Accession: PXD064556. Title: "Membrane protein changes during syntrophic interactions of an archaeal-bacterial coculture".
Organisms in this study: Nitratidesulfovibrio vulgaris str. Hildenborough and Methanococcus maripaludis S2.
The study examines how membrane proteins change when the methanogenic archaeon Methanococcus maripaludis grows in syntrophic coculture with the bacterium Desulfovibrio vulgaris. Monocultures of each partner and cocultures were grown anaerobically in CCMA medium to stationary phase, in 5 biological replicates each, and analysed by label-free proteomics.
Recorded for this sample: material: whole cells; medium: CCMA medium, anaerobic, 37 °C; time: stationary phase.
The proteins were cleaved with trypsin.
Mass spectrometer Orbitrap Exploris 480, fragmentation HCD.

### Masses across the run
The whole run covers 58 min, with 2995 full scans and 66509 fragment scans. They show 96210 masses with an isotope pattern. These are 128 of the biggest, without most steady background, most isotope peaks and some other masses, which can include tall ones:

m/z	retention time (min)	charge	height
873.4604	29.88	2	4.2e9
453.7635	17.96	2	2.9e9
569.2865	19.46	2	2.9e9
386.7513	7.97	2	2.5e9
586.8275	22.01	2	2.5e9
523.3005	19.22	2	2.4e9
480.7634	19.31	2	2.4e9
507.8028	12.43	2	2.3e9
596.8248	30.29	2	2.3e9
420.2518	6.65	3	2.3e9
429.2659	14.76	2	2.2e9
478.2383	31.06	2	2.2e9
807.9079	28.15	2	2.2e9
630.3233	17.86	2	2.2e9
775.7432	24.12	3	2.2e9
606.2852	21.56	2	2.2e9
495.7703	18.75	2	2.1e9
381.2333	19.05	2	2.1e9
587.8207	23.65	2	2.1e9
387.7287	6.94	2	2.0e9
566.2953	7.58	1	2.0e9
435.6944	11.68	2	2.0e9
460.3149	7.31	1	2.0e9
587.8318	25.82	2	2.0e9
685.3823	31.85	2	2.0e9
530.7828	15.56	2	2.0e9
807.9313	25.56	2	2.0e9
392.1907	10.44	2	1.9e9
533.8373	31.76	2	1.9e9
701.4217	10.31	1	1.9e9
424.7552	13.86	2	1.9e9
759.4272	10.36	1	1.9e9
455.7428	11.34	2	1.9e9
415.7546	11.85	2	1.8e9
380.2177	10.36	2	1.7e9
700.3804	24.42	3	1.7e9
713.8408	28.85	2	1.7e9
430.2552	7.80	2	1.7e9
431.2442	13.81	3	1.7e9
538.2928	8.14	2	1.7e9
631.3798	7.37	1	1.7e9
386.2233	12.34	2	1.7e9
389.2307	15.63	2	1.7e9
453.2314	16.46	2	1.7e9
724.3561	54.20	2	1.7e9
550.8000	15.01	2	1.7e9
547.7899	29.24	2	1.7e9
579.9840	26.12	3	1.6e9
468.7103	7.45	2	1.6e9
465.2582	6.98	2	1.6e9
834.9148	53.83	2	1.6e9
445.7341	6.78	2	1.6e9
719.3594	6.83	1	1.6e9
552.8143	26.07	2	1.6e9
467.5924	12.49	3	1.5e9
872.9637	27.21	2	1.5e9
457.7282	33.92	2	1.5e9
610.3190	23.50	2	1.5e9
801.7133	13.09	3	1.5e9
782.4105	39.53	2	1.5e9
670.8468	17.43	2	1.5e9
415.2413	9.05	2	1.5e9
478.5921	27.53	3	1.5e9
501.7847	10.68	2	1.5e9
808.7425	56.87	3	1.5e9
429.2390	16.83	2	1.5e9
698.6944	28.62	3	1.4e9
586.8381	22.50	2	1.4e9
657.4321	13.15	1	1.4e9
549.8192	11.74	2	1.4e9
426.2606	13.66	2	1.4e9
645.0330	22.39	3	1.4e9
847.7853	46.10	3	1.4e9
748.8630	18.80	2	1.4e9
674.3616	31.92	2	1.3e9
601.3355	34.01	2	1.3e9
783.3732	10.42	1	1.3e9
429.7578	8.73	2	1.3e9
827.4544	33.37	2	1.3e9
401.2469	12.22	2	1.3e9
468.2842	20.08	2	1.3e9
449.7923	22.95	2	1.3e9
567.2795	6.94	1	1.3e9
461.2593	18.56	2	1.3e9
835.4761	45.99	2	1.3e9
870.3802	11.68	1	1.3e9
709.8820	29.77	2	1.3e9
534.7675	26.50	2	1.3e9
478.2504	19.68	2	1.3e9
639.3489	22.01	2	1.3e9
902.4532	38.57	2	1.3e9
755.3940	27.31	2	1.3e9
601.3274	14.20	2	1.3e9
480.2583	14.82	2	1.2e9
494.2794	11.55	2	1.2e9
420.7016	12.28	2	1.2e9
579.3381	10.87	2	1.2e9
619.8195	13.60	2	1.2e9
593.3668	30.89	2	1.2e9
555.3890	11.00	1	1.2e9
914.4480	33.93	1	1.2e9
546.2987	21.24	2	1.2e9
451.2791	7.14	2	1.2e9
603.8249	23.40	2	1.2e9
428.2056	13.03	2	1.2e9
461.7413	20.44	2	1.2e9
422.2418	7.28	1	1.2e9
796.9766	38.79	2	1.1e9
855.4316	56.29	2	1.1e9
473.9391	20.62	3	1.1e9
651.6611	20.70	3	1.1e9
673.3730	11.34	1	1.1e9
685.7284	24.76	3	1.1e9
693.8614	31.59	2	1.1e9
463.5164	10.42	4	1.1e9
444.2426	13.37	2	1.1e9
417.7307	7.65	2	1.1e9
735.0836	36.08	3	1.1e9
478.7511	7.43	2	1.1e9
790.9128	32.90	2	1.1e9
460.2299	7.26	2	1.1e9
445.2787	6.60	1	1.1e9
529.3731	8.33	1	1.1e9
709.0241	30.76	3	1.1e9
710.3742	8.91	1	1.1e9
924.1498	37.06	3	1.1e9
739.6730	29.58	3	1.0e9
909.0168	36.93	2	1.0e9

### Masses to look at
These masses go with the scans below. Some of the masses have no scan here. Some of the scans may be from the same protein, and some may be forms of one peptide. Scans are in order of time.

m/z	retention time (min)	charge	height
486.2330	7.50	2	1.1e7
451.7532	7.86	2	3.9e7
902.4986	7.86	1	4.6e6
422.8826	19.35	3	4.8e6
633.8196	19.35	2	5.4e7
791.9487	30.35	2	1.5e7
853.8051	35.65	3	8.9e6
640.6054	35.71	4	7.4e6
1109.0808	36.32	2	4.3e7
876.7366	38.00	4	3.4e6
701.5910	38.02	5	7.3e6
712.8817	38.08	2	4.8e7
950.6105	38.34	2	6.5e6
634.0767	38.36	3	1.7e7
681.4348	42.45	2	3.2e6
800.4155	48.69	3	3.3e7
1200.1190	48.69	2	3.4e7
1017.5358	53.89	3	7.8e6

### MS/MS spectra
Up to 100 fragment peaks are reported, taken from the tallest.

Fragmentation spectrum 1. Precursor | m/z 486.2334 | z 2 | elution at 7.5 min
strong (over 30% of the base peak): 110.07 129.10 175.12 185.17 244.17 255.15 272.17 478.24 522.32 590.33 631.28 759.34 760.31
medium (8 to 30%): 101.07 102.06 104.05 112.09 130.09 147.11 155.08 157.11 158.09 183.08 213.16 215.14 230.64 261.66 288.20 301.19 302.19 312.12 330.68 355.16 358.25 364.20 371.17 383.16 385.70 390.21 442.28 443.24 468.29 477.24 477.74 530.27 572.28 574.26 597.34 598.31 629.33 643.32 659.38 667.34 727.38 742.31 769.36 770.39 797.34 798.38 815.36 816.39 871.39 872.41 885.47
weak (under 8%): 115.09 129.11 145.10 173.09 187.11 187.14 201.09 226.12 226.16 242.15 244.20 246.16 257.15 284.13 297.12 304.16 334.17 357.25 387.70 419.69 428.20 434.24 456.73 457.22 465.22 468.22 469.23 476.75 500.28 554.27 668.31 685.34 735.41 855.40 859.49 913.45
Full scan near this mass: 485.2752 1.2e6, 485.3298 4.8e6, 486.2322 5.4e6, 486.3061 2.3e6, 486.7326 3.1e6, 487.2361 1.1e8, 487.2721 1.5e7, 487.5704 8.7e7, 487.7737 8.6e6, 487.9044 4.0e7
Fragment matches:
101.07,immonium Q
102.06,immonium E
112.09,immonium R-NH3
129.11,immonium R
155.08,a2
157.11,y1-H2O
158.09,y1-NH3
175.12,y1
183.08,b2
284.13,a3
304.16,y2
312.12,b3
330.68,y5++
383.16,b4
443.24,y3-NH3
572.28,y4-NH3
643.32,y5-NH3
668.31,b6
797.34,b7
Peptide call: (-17.03)-QAEAERER
Reliability: leaning, 70%

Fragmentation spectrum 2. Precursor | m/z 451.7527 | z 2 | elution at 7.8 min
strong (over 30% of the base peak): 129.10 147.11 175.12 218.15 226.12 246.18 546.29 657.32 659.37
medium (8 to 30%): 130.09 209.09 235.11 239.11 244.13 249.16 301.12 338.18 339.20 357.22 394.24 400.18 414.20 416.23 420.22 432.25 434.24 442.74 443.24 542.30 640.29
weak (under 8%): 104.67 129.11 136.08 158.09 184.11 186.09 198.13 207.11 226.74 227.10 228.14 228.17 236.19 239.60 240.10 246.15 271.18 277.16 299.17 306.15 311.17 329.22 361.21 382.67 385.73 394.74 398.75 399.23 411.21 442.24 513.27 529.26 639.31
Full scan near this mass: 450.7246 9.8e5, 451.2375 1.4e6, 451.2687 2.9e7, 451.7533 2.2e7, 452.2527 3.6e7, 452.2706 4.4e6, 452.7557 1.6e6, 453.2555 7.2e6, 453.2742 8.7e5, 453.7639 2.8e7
Fragment matches:
129.10,y1-H2O
130.09,y1-NH3
147.11,y1
158.09,internal-NA-CO
186.09,internal-NA
226.12,b2-H2O
227.10,b2-NH3
228.14,internal-IN
228.17,y2-H2O
244.13,b2
246.18,y2
299.17,internal-INA
301.12,internal-NAD
329.22,a3
339.20,b3-H2O
357.22,b3
361.21,y3
385.73,y7-NH3++
394.24,y7++
400.18,internal-NADV
414.20,internal-INAD
432.25,y4
442.74,precursor-H2O++
443.24,precursor-NH3++
529.26,y5-NH3
542.30,b5
546.29,y5
640.29,b6-NH3
657.32,b6
659.37,y6
Peptide call: DKINADVK
Reliability: confident, 99%

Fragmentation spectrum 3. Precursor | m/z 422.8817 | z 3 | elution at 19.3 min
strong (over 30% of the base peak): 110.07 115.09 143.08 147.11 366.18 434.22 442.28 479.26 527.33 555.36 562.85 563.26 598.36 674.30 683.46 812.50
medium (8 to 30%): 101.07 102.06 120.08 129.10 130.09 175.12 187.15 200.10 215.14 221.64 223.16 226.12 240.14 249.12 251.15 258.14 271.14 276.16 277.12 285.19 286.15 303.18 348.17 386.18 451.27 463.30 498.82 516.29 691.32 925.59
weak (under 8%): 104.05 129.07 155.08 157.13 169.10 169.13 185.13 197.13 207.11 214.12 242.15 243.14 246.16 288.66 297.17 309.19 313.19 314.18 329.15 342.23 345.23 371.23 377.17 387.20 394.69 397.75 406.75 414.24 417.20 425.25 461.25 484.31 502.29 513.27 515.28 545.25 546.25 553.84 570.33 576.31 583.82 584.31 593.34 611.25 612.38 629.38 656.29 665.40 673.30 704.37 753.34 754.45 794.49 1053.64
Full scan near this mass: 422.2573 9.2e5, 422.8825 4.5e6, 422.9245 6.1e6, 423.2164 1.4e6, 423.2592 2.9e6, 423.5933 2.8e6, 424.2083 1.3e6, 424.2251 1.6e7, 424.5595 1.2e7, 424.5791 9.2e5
Fragment matches:
101.07,immonium Q
102.06,immonium E
104.05,immonium M
110.07,immonium H
175.12,y1
223.16,a2
240.14,b4++
251.15,b2
286.15,y2-NH3
288.66,b5++
303.18,y2
348.17,b3-H2O
366.18,b3
386.18,y6-NH3++
394.69,y6++
434.22,y3
451.27,a4
461.25,b4-H2O
479.26,b4
545.25,y4-H2O
563.26,y4
576.31,b5
674.30,y5-NH3
691.32,y5
704.37,b6
Peptide call: HIDLPQEMQR
Reliability: confident, 99%
Likely interfering peptide: AAAGALEKLPVAR (3+, m/z 422.92): b2 143.08, b3 214.12, y2 246.16, b4 271.14, y3 345.23, y4 442.28, y5 555.36, b7 584.31, y6 683.46, y7 812.50, y8 925.59, y10 1053.64

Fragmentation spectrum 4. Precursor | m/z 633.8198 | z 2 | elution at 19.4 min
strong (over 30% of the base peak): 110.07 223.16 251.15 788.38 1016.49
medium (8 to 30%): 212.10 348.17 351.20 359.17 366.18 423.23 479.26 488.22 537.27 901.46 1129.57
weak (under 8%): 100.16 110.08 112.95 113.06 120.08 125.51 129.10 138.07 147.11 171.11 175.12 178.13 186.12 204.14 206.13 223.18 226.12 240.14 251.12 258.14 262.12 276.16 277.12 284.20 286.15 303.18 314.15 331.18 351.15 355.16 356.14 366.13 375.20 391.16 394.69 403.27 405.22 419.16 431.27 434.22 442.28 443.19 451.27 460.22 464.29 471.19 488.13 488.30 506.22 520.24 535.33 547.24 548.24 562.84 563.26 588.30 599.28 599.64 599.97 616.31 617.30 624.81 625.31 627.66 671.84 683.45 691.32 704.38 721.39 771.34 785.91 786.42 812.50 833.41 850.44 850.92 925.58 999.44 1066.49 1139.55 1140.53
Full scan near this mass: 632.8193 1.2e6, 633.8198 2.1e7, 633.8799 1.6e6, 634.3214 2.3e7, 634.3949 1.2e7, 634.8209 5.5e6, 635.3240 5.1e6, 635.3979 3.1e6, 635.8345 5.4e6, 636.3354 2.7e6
The same neutral mass as scan 3, at another charge and at about the same time. Shared peaks include scan 3's b4, b6, y1, y2, y3, y4, y5 and y6++.
Fragment matches:
110.07,immonium H
175.12,y1
223.16,a2
226.12,internal-PQ
251.15,b2
286.15,y2-NH3
303.18,y2
348.17,b3-H2O
355.16,internal-PQE
366.18,b3
394.69,y6++
434.22,y3
451.27,a4
479.26,b4
563.26,y4
624.81,precursor-H2O++
625.31,precursor-NH3++
691.32,y5
704.38,b6
788.38,y6
901.46,y7
1016.49,y8
1129.57,y9
Peptide call: HIDLPQEMQR
Reliability: confident, 99%

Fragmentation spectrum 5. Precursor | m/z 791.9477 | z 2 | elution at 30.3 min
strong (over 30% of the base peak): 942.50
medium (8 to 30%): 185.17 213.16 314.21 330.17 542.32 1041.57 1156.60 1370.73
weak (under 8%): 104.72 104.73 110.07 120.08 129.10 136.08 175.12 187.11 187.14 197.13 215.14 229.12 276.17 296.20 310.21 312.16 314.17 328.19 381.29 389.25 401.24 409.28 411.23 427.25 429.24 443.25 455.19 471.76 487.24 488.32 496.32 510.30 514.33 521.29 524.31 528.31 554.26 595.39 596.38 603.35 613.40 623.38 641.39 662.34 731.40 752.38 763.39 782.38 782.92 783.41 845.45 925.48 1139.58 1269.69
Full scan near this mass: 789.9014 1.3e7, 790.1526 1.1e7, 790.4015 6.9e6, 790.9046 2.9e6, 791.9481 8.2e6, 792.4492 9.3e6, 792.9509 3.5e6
Fragment matches:
175.12,y1
185.17,a2
187.14,internal-LT-CO
197.13,internal-VP
213.16,b2
215.14,internal-LT
229.12,internal-LD
276.17,y2
296.20,b3-H2O
312.16,internal-DVP
314.21,b3
328.19,internal-LDV
330.17,internal-TLD
389.25,y3
409.28,b4-H2O
429.24,internal-TLDV
443.25,internal-LTLD
455.19,internal-PNQD
471.76,y8++
488.32,y4
514.33,a5
521.29,y9++
524.31,b5-H2O
542.32,b5
554.26,internal-PNQDV
603.35,y5
623.38,b6-H2O
641.39,b6
731.40,y6
845.45,y7
925.48,y8-NH3
942.50,y8
1041.57,y9
1139.58,y10-NH3
1156.60,y10
1269.69,y11
1370.73,y12
Peptide call: VLTLDVPNQDVITR
Reliability: confident, 99%

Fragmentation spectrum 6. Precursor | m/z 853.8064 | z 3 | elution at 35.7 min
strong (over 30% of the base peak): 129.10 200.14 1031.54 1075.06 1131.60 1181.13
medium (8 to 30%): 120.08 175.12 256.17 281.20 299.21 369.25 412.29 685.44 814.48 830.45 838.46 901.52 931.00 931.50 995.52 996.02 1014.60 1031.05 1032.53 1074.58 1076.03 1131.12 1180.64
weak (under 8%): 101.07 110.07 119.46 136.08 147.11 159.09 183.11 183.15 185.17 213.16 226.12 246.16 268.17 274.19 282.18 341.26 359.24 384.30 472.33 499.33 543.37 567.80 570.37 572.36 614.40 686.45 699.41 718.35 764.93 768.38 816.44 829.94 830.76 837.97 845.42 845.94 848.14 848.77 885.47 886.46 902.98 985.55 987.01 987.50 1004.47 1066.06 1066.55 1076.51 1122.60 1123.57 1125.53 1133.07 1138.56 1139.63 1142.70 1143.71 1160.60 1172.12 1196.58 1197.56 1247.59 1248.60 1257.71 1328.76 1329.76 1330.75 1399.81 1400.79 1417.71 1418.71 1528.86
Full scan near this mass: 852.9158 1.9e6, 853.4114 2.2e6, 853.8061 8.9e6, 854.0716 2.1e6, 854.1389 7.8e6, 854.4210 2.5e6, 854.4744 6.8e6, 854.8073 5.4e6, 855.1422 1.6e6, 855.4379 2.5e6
Fragment matches:
101.07,immonium Q
120.08,immonium F
175.12,y1
183.11,b2-NH3
200.14,b2
246.16,y2
256.17,internal-AAI
281.20,b3-H2O
282.18,b3-NH3
299.21,b3
359.24,y3
369.25,internal-AAII
384.30,a4
412.29,b4
472.33,y4
499.33,b5
543.37,y5
570.37,b6
614.40,y6
685.44,y7
699.41,b7
814.48,y8
829.94,b16++
837.97,y16++
848.14,precursor-NH3+++
885.47,b9
901.52,y9
931.00,y18++
987.01,y19-NH3++
995.52,y19++
996.02,y19++ 13C
1014.60,y10
1031.05,y20++
1032.53,b10
1066.06,y21-NH3++
1122.60,y22-NH3++
1131.12,y22++
1142.70,y11
1143.71,y11 13C
1160.60,b11
1172.12,y23-NH3++
1180.64,y23++
1257.71,y12
1328.76,y13
1329.76,y13 13C
1399.81,y14
1417.71,b14
1418.71,b14 13C
Peptide call: AKVISAEGEFQAADKLSEAAAIIAR
Reliability: confident, 99%

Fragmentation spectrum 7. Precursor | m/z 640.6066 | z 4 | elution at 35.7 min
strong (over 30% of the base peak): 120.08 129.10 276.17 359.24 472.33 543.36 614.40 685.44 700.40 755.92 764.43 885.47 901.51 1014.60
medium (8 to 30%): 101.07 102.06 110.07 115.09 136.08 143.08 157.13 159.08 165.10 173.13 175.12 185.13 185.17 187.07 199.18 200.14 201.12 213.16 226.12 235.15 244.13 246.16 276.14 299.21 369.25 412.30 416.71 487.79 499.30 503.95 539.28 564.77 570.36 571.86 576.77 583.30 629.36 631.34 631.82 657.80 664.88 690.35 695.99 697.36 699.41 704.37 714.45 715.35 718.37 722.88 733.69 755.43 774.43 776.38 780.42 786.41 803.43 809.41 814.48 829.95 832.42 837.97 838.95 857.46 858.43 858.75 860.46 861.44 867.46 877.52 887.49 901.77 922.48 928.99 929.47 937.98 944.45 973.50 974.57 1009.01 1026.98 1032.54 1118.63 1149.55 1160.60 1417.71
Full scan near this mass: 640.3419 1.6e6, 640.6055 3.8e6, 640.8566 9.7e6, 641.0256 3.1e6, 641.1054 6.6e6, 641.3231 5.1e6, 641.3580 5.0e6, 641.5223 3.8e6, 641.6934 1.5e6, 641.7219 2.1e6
The same neutral mass as scan 6, at another charge and at about the same time. Shared peaks include that scan's y4, y5, y6, y7, y8, y9, y10 and y16++.
Fragment matches:
101.07,immonium Q
102.06,immonium E
115.09,internal-AA-CO
120.08,immonium F
143.08,internal-AA
157.13,internal-AI-CO
159.08,internal-SA
173.13,internal-IS-CO
175.12,y1
185.13,internal-AI
185.17,internal-VI-CO
187.07,internal-EG
200.14,b2
201.12,internal-IS
213.16,internal-VI
244.13,internal-DK
246.16,y2
276.14,internal-FQ
299.21,b3
359.24,y3
369.25,internal-AAII
412.30,b4
472.33,y4
499.30,y10-NH3++
543.36,y5
570.36,b6
571.86,y11++
614.40,y6
629.36,y12++
664.88,y13++
685.44,y7
699.41,b7
700.40,y14++
755.43,y15-H2O++
755.92,y15-NH3++
764.43,y15++
814.48,y8
829.95,b16++
837.97,y16++
867.46,b9-H2O
885.47,b9
901.51,y9
922.48,y18-NH3++
929.47,b18-NH3++
937.98,b18++
973.50,b19++
1009.01,b20++
1014.60,y10
1032.54,b10
1160.60,b11
1417.71,b14
Peptide call: AKVISAEGEFQAADKLSEAAAIIAR
Reliability: confident, 99%
Likely interfering peptide: FKDADLIGSPYQLVLGGK (3+, m/z 641.03): b6 690.35, b7 803.43, y8 877.52, y9 974.57, y11 1118.63

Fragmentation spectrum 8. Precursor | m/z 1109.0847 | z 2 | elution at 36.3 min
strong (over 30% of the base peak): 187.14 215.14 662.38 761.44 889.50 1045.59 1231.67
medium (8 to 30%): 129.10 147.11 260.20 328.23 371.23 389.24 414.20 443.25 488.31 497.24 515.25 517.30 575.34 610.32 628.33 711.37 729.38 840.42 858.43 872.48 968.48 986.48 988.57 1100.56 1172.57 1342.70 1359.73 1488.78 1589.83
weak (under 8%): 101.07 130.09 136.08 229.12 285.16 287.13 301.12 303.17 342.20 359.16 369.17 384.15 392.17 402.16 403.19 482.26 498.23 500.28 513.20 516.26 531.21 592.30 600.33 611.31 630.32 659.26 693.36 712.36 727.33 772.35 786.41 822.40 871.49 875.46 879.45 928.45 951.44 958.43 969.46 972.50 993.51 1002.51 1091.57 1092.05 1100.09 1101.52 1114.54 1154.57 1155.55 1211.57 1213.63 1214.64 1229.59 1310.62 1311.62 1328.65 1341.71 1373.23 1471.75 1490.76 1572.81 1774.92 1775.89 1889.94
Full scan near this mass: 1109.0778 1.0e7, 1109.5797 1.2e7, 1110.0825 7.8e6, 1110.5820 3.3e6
Fragment matches:
101.07,immonium Q
129.10,y1-H2O
130.09,y1-NH3
147.11,y1
187.14,a2
215.14,b2
229.12,internal-LD
260.20,y2
285.16,internal-GVQ
287.13,internal-GQT
301.12,internal-DGQ
328.23,b3
342.20,internal-LLD
359.16,internal-QTE
371.23,y3-H2O
389.24,y3
402.16,internal-DGQT
403.19,internal-SSVE
414.20,internal-LDGQ
443.25,b4
482.26,b5-H2O
488.31,y4
575.34,y5
610.32,b6-H2O
628.33,b6
662.38,y6
711.37,b7-H2O
729.38,b7
761.44,y7
786.41,y14-H2O++
840.42,b8-H2O
858.43,b8
871.49,y8-H2O
872.48,y8-NH3
879.45,y16-NH3++
889.50,y8
968.48,b9-H2O
969.46,b9-NH3
986.48,b9
988.57,y9
993.51,y18-NH3++
1045.59,y10
1100.56,precursor-NH3++
1172.57,b10
1211.57,b11-H2O
1214.64,y11-NH3
1229.59,b11
1231.67,y11
1311.62,b12-NH3
1328.65,b12
1342.70,y12-NH3
1359.73,y12
1471.75,y13-NH3
1488.78,y13
1572.81,y14-NH3
1589.83,y14
1774.92,y16
1889.94,y17
Peptide call: TLLDGQTEQWGVQVSSVELK
Reliability: confident, 99%

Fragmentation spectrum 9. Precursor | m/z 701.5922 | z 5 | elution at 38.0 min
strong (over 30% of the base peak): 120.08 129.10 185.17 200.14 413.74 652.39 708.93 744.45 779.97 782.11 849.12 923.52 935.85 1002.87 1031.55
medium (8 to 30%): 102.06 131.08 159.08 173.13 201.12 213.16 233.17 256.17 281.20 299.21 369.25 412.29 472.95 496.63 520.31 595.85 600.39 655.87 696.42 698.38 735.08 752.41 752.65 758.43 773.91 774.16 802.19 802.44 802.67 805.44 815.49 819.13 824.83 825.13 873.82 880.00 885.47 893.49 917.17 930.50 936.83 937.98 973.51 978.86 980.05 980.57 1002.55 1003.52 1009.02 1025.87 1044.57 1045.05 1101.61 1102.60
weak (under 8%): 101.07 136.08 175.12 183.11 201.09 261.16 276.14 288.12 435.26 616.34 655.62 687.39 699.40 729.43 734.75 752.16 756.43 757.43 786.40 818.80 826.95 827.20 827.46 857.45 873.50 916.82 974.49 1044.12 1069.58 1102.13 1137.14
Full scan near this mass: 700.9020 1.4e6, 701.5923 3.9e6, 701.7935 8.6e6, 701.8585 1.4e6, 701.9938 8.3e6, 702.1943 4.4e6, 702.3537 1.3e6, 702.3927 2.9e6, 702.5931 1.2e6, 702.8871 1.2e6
Compared with scan 6, the neutral mass is about 944.53 Da heavier. Shared peaks include that scan's b2, b3, b4, b7, b9 and y1.
Fragment matches:
101.07,immonium Q
102.06,immonium E
120.08,immonium F
131.08,internal-SA-CO
159.08,internal-SA
173.13,internal-IS-CO
175.12,y1
183.11,b2-NH3
185.17,internal-VI-CO
200.14,b2
201.09,internal-AE
201.12,internal-IS
213.16,internal-VI
256.17,internal-AAI
276.14,internal-FQ
281.20,b3-H2O
288.12,internal-SAE
299.21,b3
369.25,internal-AAII
412.29,b4
413.74,y7++
435.26,y11+++
472.95,y12+++
496.63,y13+++
520.31,y14+++
595.85,y10++
600.39,y5
652.39,y11++
696.42,y19+++
699.40,b7
708.93,y12++
729.43,y6
734.75,y20+++
744.45,y13++
756.43,b8
758.43,y21+++
779.97,y14++
782.11,y22+++
815.49,y15++
873.82,y24+++
880.00,y16++
885.47,b9
893.49,b26+++
923.52,y17++
935.85,y26+++
937.98,b18++
973.51,b19++
978.86,y27+++
1009.02,b20++
1031.55,y29+++
1044.12,y19++
1101.61,y20++
1102.60,y9-NH3
1137.14,y21++
Peptide call: AKVISAEGEFQAADKLSEAAAIIARHPEALQLR
Reliability: confident, 99%

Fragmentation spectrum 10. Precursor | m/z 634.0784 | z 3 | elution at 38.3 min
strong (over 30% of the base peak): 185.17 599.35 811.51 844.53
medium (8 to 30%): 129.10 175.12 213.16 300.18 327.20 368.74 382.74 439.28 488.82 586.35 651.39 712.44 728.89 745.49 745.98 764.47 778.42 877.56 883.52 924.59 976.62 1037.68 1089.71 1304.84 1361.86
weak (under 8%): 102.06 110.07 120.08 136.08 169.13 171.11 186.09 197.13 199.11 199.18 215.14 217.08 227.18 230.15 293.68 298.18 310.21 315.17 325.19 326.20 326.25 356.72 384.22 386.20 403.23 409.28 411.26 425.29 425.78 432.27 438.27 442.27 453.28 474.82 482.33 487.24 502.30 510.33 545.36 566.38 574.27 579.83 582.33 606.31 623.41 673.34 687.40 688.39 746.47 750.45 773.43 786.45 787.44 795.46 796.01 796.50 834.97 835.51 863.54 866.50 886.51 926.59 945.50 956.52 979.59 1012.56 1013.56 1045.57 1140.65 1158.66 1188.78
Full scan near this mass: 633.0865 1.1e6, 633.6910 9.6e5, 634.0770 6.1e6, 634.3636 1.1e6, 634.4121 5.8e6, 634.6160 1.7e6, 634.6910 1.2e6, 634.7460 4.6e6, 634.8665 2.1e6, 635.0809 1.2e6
Fragment matches:
169.13,internal-PV-CO
171.11,internal-GL
175.12,y1
185.17,a2
197.13,internal-PV
199.11,internal-PT
199.18,internal-LI-CO
213.16,b2
227.18,internal-LI
230.15,internal-TK
300.18,y5++
310.21,b3
325.19,internal-GPGL
326.25,internal-IIV
327.20,internal-PTK
356.72,y6++
384.22,internal-PTKG
386.20,y3-NH3
403.23,y3
409.28,internal-VIPV
411.26,b4
432.27,b9++
488.82,b10++
502.30,y4
510.33,y9-H2O++
545.36,b11++
582.33,y5-NH3
599.35,y5
712.44,y6
745.49,y14++
750.45,b8
796.01,y15++
796.50,y15++ 13C
811.51,y7
844.53,y16++
863.54,b9
924.59,y8
976.62,b10
1037.68,y9
1089.71,b11
1188.78,b12
1304.84,y12
1361.86,y13
Peptide call: VIPTKGPGLIIVIPVIDR
Reliability: confident, 99%

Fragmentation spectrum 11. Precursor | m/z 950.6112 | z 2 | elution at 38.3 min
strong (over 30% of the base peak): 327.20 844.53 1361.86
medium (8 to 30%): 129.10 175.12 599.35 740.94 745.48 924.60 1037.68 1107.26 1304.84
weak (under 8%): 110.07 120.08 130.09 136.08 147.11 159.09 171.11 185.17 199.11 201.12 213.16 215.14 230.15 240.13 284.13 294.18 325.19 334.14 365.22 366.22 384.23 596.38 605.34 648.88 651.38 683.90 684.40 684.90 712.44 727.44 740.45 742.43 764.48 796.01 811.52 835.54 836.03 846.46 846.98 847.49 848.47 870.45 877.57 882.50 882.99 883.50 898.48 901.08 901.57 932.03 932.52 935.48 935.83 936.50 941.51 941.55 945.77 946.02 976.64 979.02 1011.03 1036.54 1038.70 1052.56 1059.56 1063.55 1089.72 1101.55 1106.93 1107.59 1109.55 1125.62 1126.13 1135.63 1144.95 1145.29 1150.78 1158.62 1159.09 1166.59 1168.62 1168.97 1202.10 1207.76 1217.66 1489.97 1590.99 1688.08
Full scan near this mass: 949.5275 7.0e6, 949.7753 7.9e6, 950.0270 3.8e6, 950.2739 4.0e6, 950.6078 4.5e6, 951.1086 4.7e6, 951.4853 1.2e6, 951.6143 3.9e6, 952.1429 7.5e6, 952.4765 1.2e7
The same neutral mass as scan 10, at another charge and at about the same time. Recurring here: that scan's y7, y8, y9, y12, y13, y14++, y15++ and y16++.
Fragment matches:
171.11,internal-GL
175.12,y1
185.17,a2
199.11,internal-PT
213.16,b2
230.15,internal-TK
325.19,internal-GPGL
327.20,internal-PTK
384.23,internal-PTKG
596.38,b6
599.35,y5
712.44,y6
745.48,y14++
796.01,y15++
811.52,y7
835.54,y16-H2O++
836.03,y16-NH3++
844.53,y16++
901.08,y17++
924.60,y8
976.64,b10
1037.68,y9
1089.72,b11
1150.78,y10
1207.76,y11
1304.84,y12
1361.86,y13
1489.97,y14
1590.99,y15
1688.08,y16
Peptide call: VIPTKGPGLIIVIPVIDR
Reliability: confident, 99%

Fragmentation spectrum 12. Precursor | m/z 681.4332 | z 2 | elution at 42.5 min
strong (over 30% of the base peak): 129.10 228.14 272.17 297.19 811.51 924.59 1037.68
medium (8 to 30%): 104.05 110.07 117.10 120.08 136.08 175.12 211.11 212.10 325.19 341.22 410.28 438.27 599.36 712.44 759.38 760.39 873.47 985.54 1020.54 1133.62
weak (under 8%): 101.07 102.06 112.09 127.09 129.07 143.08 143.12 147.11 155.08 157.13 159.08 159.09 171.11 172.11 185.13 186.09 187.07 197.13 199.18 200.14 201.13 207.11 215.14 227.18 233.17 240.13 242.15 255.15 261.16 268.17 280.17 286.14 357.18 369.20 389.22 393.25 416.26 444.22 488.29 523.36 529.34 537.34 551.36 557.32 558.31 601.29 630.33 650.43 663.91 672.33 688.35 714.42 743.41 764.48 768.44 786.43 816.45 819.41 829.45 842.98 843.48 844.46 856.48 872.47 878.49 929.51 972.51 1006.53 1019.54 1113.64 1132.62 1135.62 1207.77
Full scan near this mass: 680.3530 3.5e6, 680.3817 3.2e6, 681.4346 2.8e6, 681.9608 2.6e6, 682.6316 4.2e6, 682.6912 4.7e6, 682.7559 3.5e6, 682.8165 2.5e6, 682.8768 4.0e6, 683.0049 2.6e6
Relative to scan 11, the neutral mass is about 538.36 Da lighter. The peaks in common include scan 11's y1, y5, y6, y7, y8 and y9. Moved by the same mass: scan 11's b11 to 551.36 (b6 here).
Fragment matches:
112.09,immonium R-NH3
127.09,a2
155.08,b2
175.12,y1
212.10,b3
268.17,internal-PGL
297.19,a4
325.19,b4
410.28,a5
438.27,b5
523.36,a6
551.36,b6
599.36,y5
650.43,b7
712.44,y6
811.51,y7
924.59,y8
1037.68,y9
Peptide call: GPGLIIVIPVIDR
Reliability: confident, 99%
Likely interfering peptide: VQLFIAMLGDPR (2+, m/z 680.38): b2 228.14, y2 272.17, b3 341.22, y4 444.22, b4 488.29, y6 688.35, y7 759.38, y8 872.47, y9 1019.54, y10 1132.62

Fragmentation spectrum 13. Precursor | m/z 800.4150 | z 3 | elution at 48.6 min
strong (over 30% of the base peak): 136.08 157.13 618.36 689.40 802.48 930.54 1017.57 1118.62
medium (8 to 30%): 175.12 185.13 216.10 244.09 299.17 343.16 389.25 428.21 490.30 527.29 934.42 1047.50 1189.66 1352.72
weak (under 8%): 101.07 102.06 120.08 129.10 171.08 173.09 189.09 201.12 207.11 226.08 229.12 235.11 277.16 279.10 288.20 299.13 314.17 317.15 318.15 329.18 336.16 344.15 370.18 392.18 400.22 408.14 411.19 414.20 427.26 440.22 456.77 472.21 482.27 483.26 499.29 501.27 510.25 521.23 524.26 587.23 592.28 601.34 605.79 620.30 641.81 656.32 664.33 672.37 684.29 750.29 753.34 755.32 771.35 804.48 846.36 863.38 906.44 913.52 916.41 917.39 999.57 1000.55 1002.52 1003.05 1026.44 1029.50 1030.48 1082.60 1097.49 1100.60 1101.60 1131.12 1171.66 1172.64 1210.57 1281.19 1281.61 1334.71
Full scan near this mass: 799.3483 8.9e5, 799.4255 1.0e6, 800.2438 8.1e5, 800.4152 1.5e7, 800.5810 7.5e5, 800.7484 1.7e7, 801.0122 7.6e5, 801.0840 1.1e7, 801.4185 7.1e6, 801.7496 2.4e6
Fragment matches:
101.07,immonium Q
102.06,immonium E
136.08,immonium Y
157.13,a2
171.08,internal-TS-H2O
173.09,internal-AT
175.12,y1
185.13,b2
189.09,internal-TS
201.12,internal-EV-CO
207.11,internal-YA-CO
216.10,internal-SQ
226.08,internal-NE-H2O
229.12,internal-EV
235.11,internal-YA
244.09,internal-NE
277.16,internal-YL
279.10,internal-DY
288.20,y2
299.13,internal-TSQ-H2O
299.17,b3
317.15,internal-TSQ
318.15,internal-YAT-H2O
329.18,internal-SQL
336.16,internal-YAT
343.16,internal-NEV
389.25,y3
392.18,internal-DYL
400.22,a4
408.14,internal-EDY
411.19,b4-NH3
428.21,b4
456.77,y8-H2O++
472.21,internal-NEVE
490.30,y4
499.29,a5
510.25,b5-NH3
521.23,internal-EDYL
527.29,b5
601.34,y5-NH3
618.36,y5
656.32,b6
672.37,y6-NH3
689.40,y6
753.34,b7-H2O
771.35,b7
802.48,y7
913.52,y8-NH3
916.41,b8-H2O
917.39,b8-NH3
930.54,y8
934.42,b8
999.57,y9-H2O
1000.55,y9-NH3
1017.57,y9
1029.50,b9-H2O
1030.48,b9-NH3
1047.50,b9
1100.60,y10-H2O
1101.60,y10-NH3
1118.62,y10
1171.66,y11-H2O
1189.66,y11
1210.57,b10
1281.61,b11
1334.71,y12-H2O
1352.72,y12
Peptide call: AINEVEDYLYATSQLAQTTLR
Reliability: confident, 99%

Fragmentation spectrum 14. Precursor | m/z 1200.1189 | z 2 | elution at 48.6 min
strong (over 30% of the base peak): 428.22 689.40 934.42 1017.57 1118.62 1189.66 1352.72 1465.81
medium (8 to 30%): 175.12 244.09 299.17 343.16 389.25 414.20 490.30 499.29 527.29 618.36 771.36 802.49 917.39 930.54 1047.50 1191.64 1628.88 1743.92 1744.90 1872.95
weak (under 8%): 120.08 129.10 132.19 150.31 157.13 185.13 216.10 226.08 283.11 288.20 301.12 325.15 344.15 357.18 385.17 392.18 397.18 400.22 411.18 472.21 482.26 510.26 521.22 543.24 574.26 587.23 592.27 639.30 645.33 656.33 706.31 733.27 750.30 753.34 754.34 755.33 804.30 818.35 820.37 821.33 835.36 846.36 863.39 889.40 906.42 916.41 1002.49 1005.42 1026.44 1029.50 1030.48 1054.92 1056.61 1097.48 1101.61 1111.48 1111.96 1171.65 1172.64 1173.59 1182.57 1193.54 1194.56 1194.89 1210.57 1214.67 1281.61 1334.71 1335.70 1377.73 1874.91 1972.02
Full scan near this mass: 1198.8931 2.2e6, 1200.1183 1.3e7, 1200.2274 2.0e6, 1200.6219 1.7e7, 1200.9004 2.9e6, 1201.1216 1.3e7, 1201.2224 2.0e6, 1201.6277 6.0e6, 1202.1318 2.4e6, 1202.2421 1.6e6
The same neutral mass as scan 13, in a different charge state and at about the same time. Recurring here: scan 13's y5, y6, y7, y8, y9, y10, y11 and y12.
Fragment matches:
157.13,a2
175.12,y1
185.13,b2
216.10,internal-SQ
226.08,internal-NE-H2O
244.09,internal-NE
288.20,y2
299.17,b3
325.15,internal-NEV-H2O
343.16,internal-NEV
357.18,internal-INE
389.25,y3
392.18,internal-DYL
400.22,a4
428.22,b4
472.21,internal-NEVE
490.30,y4
499.29,a5
510.26,b5-NH3
521.22,internal-EDYL
527.29,b5
618.36,y5
639.30,b6-NH3
656.33,b6
689.40,y6
753.34,b7-H2O
771.36,b7
802.49,y7
906.42,a8
916.41,b8-H2O
917.39,b8-NH3
930.54,y8
934.42,b8
1017.57,y9
1029.50,b9-H2O
1030.48,b9-NH3
1047.50,b9
1101.61,y10-NH3
1118.62,y10
1171.65,y11-H2O
1172.64,y11-NH3
1182.57,a10
1189.66,y11
1193.54,b10-NH3
1210.57,b10
1281.61,b11
1334.71,y12-H2O
1335.70,y12-NH3
1352.72,y12
1465.81,y13
1628.88,y14
1872.95,y16
1972.02,y17
Peptide call: AINEVEDYLYATSQLAQTTLR
Reliability: confident, 99%

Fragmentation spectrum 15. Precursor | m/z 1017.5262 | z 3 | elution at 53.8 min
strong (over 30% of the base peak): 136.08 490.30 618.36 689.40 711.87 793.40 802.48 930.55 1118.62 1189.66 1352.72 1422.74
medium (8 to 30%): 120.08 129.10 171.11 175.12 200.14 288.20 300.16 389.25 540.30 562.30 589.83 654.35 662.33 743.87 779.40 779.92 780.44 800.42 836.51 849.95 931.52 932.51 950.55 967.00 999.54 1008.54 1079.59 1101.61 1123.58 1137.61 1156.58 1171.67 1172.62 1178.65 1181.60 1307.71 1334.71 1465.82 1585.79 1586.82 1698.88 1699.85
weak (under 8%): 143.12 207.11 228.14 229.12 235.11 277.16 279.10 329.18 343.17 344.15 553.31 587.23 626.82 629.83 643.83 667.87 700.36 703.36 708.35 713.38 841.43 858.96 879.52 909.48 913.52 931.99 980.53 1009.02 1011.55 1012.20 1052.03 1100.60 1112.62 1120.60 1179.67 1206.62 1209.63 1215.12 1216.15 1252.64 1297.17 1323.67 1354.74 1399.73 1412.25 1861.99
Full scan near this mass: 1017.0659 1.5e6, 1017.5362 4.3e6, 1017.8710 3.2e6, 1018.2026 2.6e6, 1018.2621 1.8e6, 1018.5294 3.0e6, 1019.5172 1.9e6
Relative to scan 14, this peptide measures about 651.33 Da heavier. The peaks in common include scan 14's y5, y6, y7, y8, y10, y11, y12 and y13. Moved by the same mass: scan 14's b8 to 1585.79 (b14 here).
Fragment matches:
136.08,immonium Y
143.12,a2
171.11,b2
175.12,y1
200.14,internal-IN-CO
207.11,internal-YA-CO
228.14,internal-IN
229.12,internal-EV
235.11,internal-YA
277.16,internal-YL
279.10,internal-DY
288.20,y2
300.16,b3
329.18,internal-SQL
343.17,internal-NEV
344.15,internal-VED
389.25,y3
490.30,y4
540.30,b10++
589.83,b11++
618.36,y5
654.35,b12++
667.87,y12-H2O++
689.40,y6
703.36,b13-NH3++
711.87,b13++
793.40,b14++
802.48,y7
836.51,b8
841.43,b15-NH3++
849.95,b15++
913.52,y8-NH3
930.55,y8
950.55,b9
967.00,b17++
1009.02,b18-NH3++
1011.55,precursor-H2O+++
1052.03,b19-H2O++
1079.59,b10
1100.60,y10-H2O
1101.61,y10-NH3
1118.62,y10
1171.67,y11-H2O
1172.62,y11-NH3
1178.65,b11
1181.60,b21++
1189.66,y11
1307.71,b12
1334.71,y12-H2O
1352.72,y12
1422.74,b13
1465.82,y13
1585.79,b14
1698.88,b15
Peptide call: VAEPVRAINEVEDYLYATSQLAQTTLR
Reliability: fairly confident, 90%

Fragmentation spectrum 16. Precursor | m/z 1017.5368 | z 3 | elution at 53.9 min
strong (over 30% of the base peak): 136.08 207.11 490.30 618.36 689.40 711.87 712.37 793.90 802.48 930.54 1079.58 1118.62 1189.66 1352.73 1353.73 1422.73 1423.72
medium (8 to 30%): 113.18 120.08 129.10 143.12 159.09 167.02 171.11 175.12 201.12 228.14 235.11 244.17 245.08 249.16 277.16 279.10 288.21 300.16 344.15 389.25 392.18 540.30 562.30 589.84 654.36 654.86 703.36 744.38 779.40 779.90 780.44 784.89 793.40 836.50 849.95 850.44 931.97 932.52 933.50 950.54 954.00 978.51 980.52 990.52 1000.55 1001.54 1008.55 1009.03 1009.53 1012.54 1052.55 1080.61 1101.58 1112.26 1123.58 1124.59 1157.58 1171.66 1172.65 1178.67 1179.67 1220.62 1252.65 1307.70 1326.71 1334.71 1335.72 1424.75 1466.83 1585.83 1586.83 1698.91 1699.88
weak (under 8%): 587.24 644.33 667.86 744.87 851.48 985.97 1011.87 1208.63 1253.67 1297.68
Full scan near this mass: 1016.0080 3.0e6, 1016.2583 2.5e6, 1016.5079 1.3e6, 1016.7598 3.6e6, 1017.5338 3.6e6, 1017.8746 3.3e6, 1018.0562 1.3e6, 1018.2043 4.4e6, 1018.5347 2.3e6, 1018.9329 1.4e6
Same precursor as scan 15 and at about the same time. Recurring here: that scan's y4, y5, y6, y7, y8, y10, y11 and y12.
Fragment matches:
136.08,immonium Y
143.12,a2
171.11,b2
175.12,y1
207.11,internal-YA-CO
228.14,internal-IN
235.11,internal-YA
245.08,internal-ED
249.16,internal-YL-CO
277.16,internal-YL
279.10,internal-DY
288.21,y2
300.16,b3
344.15,internal-VED
389.25,y3
392.18,internal-DYL
490.30,y4
540.30,b10++
589.84,b11++
618.36,y5
654.36,b12++
667.86,y12-H2O++
689.40,y6
703.36,b13-NH3++
711.87,b13++
712.37,b13++ 13C
784.89,b14-NH3++
793.40,b14++
793.90,b14++ 13C
802.48,y7
836.50,b8
849.95,b15++
930.54,y8
950.54,b9
1000.55,y9-NH3
1011.87,precursor-NH3+++
1079.58,b10
1101.58,y10-NH3
1118.62,y10
1171.66,y11-H2O
1172.65,y11-NH3
1178.67,b11
1179.67,b11 13C
1189.66,y11
1208.63,b22-NH3++
1307.70,b12
1334.71,y12-H2O
1352.73,y12
1353.73,y12 13C
1422.73,b13
Peptide call: VAEPVRAINEVEDYLYATSQLAQTTLR
Reliability: confident, 99%

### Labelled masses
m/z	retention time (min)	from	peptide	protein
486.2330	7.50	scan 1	(-17.03)-QAEAERER (uncertain)	SPFH domain/Band 7 family protein (Q725R9), if the peptide is right
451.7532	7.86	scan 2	DKINADVK	SPFH domain/Band 7 family protein (Q725R9)
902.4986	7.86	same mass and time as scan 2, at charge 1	DKINADVK	SPFH domain/Band 7 family protein (Q725R9)
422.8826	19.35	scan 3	HIDLPQEMQR	SPFH domain/Band 7 family protein (Q725R9)
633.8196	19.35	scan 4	HIDLPQEMQR	SPFH domain/Band 7 family protein (Q725R9)
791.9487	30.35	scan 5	VLTLDVPNQDVITR	SPFH domain/Band 7 family protein (Q725R9)
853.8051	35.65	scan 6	AKVISAEGEFQAADKLSEAAAIIAR	SPFH domain/Band 7 family protein (Q725R9)
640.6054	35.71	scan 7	AKVISAEGEFQAADKLSEAAAIIAR	SPFH domain/Band 7 family protein (Q725R9)
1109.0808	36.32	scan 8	TLLDGQTEQWGVQVSSVELK	SPFH domain/Band 7 family protein (Q725R9)
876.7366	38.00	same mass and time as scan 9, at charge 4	AKVISAEGEFQAADKLSEAAAIIARHPEALQLR	SPFH domain/Band 7 family protein (Q725R9)
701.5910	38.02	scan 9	AKVISAEGEFQAADKLSEAAAIIARHPEALQLR	SPFH domain/Band 7 family protein (Q725R9)
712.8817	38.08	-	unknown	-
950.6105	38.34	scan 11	VIPTKGPGLIIVIPVIDR	SPFH domain/Band 7 family protein (Q725R9)
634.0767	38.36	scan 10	VIPTKGPGLIIVIPVIDR	SPFH domain/Band 7 family protein (Q725R9)
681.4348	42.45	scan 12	GPGLIIVIPVIDR	SPFH domain/Band 7 family protein (Q725R9)
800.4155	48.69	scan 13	AINEVEDYLYATSQLAQTTLR	SPFH domain/Band 7 family protein (Q725R9)
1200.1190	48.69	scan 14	AINEVEDYLYATSQLAQTTLR	SPFH domain/Band 7 family protein (Q725R9)
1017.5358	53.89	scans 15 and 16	VAEPVRAINEVEDYLYATSQLAQTTLR	SPFH domain/Band 7 family protein (Q725R9)

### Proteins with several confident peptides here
- Scans 2, 3, 4, 5, 6, 7, 8, 9, 10, 11, 12, 13, 14, 15 and 16: 10 peptides of SPFH domain/Band 7 family protein (DVU_3355, Q725R9, Nitratidesulfovibrio vulgaris). These scans cover residues 36-53, 61-74, 89-115, 131-168 and 182-214 of its 251 residues. Scan 1 may belong here too.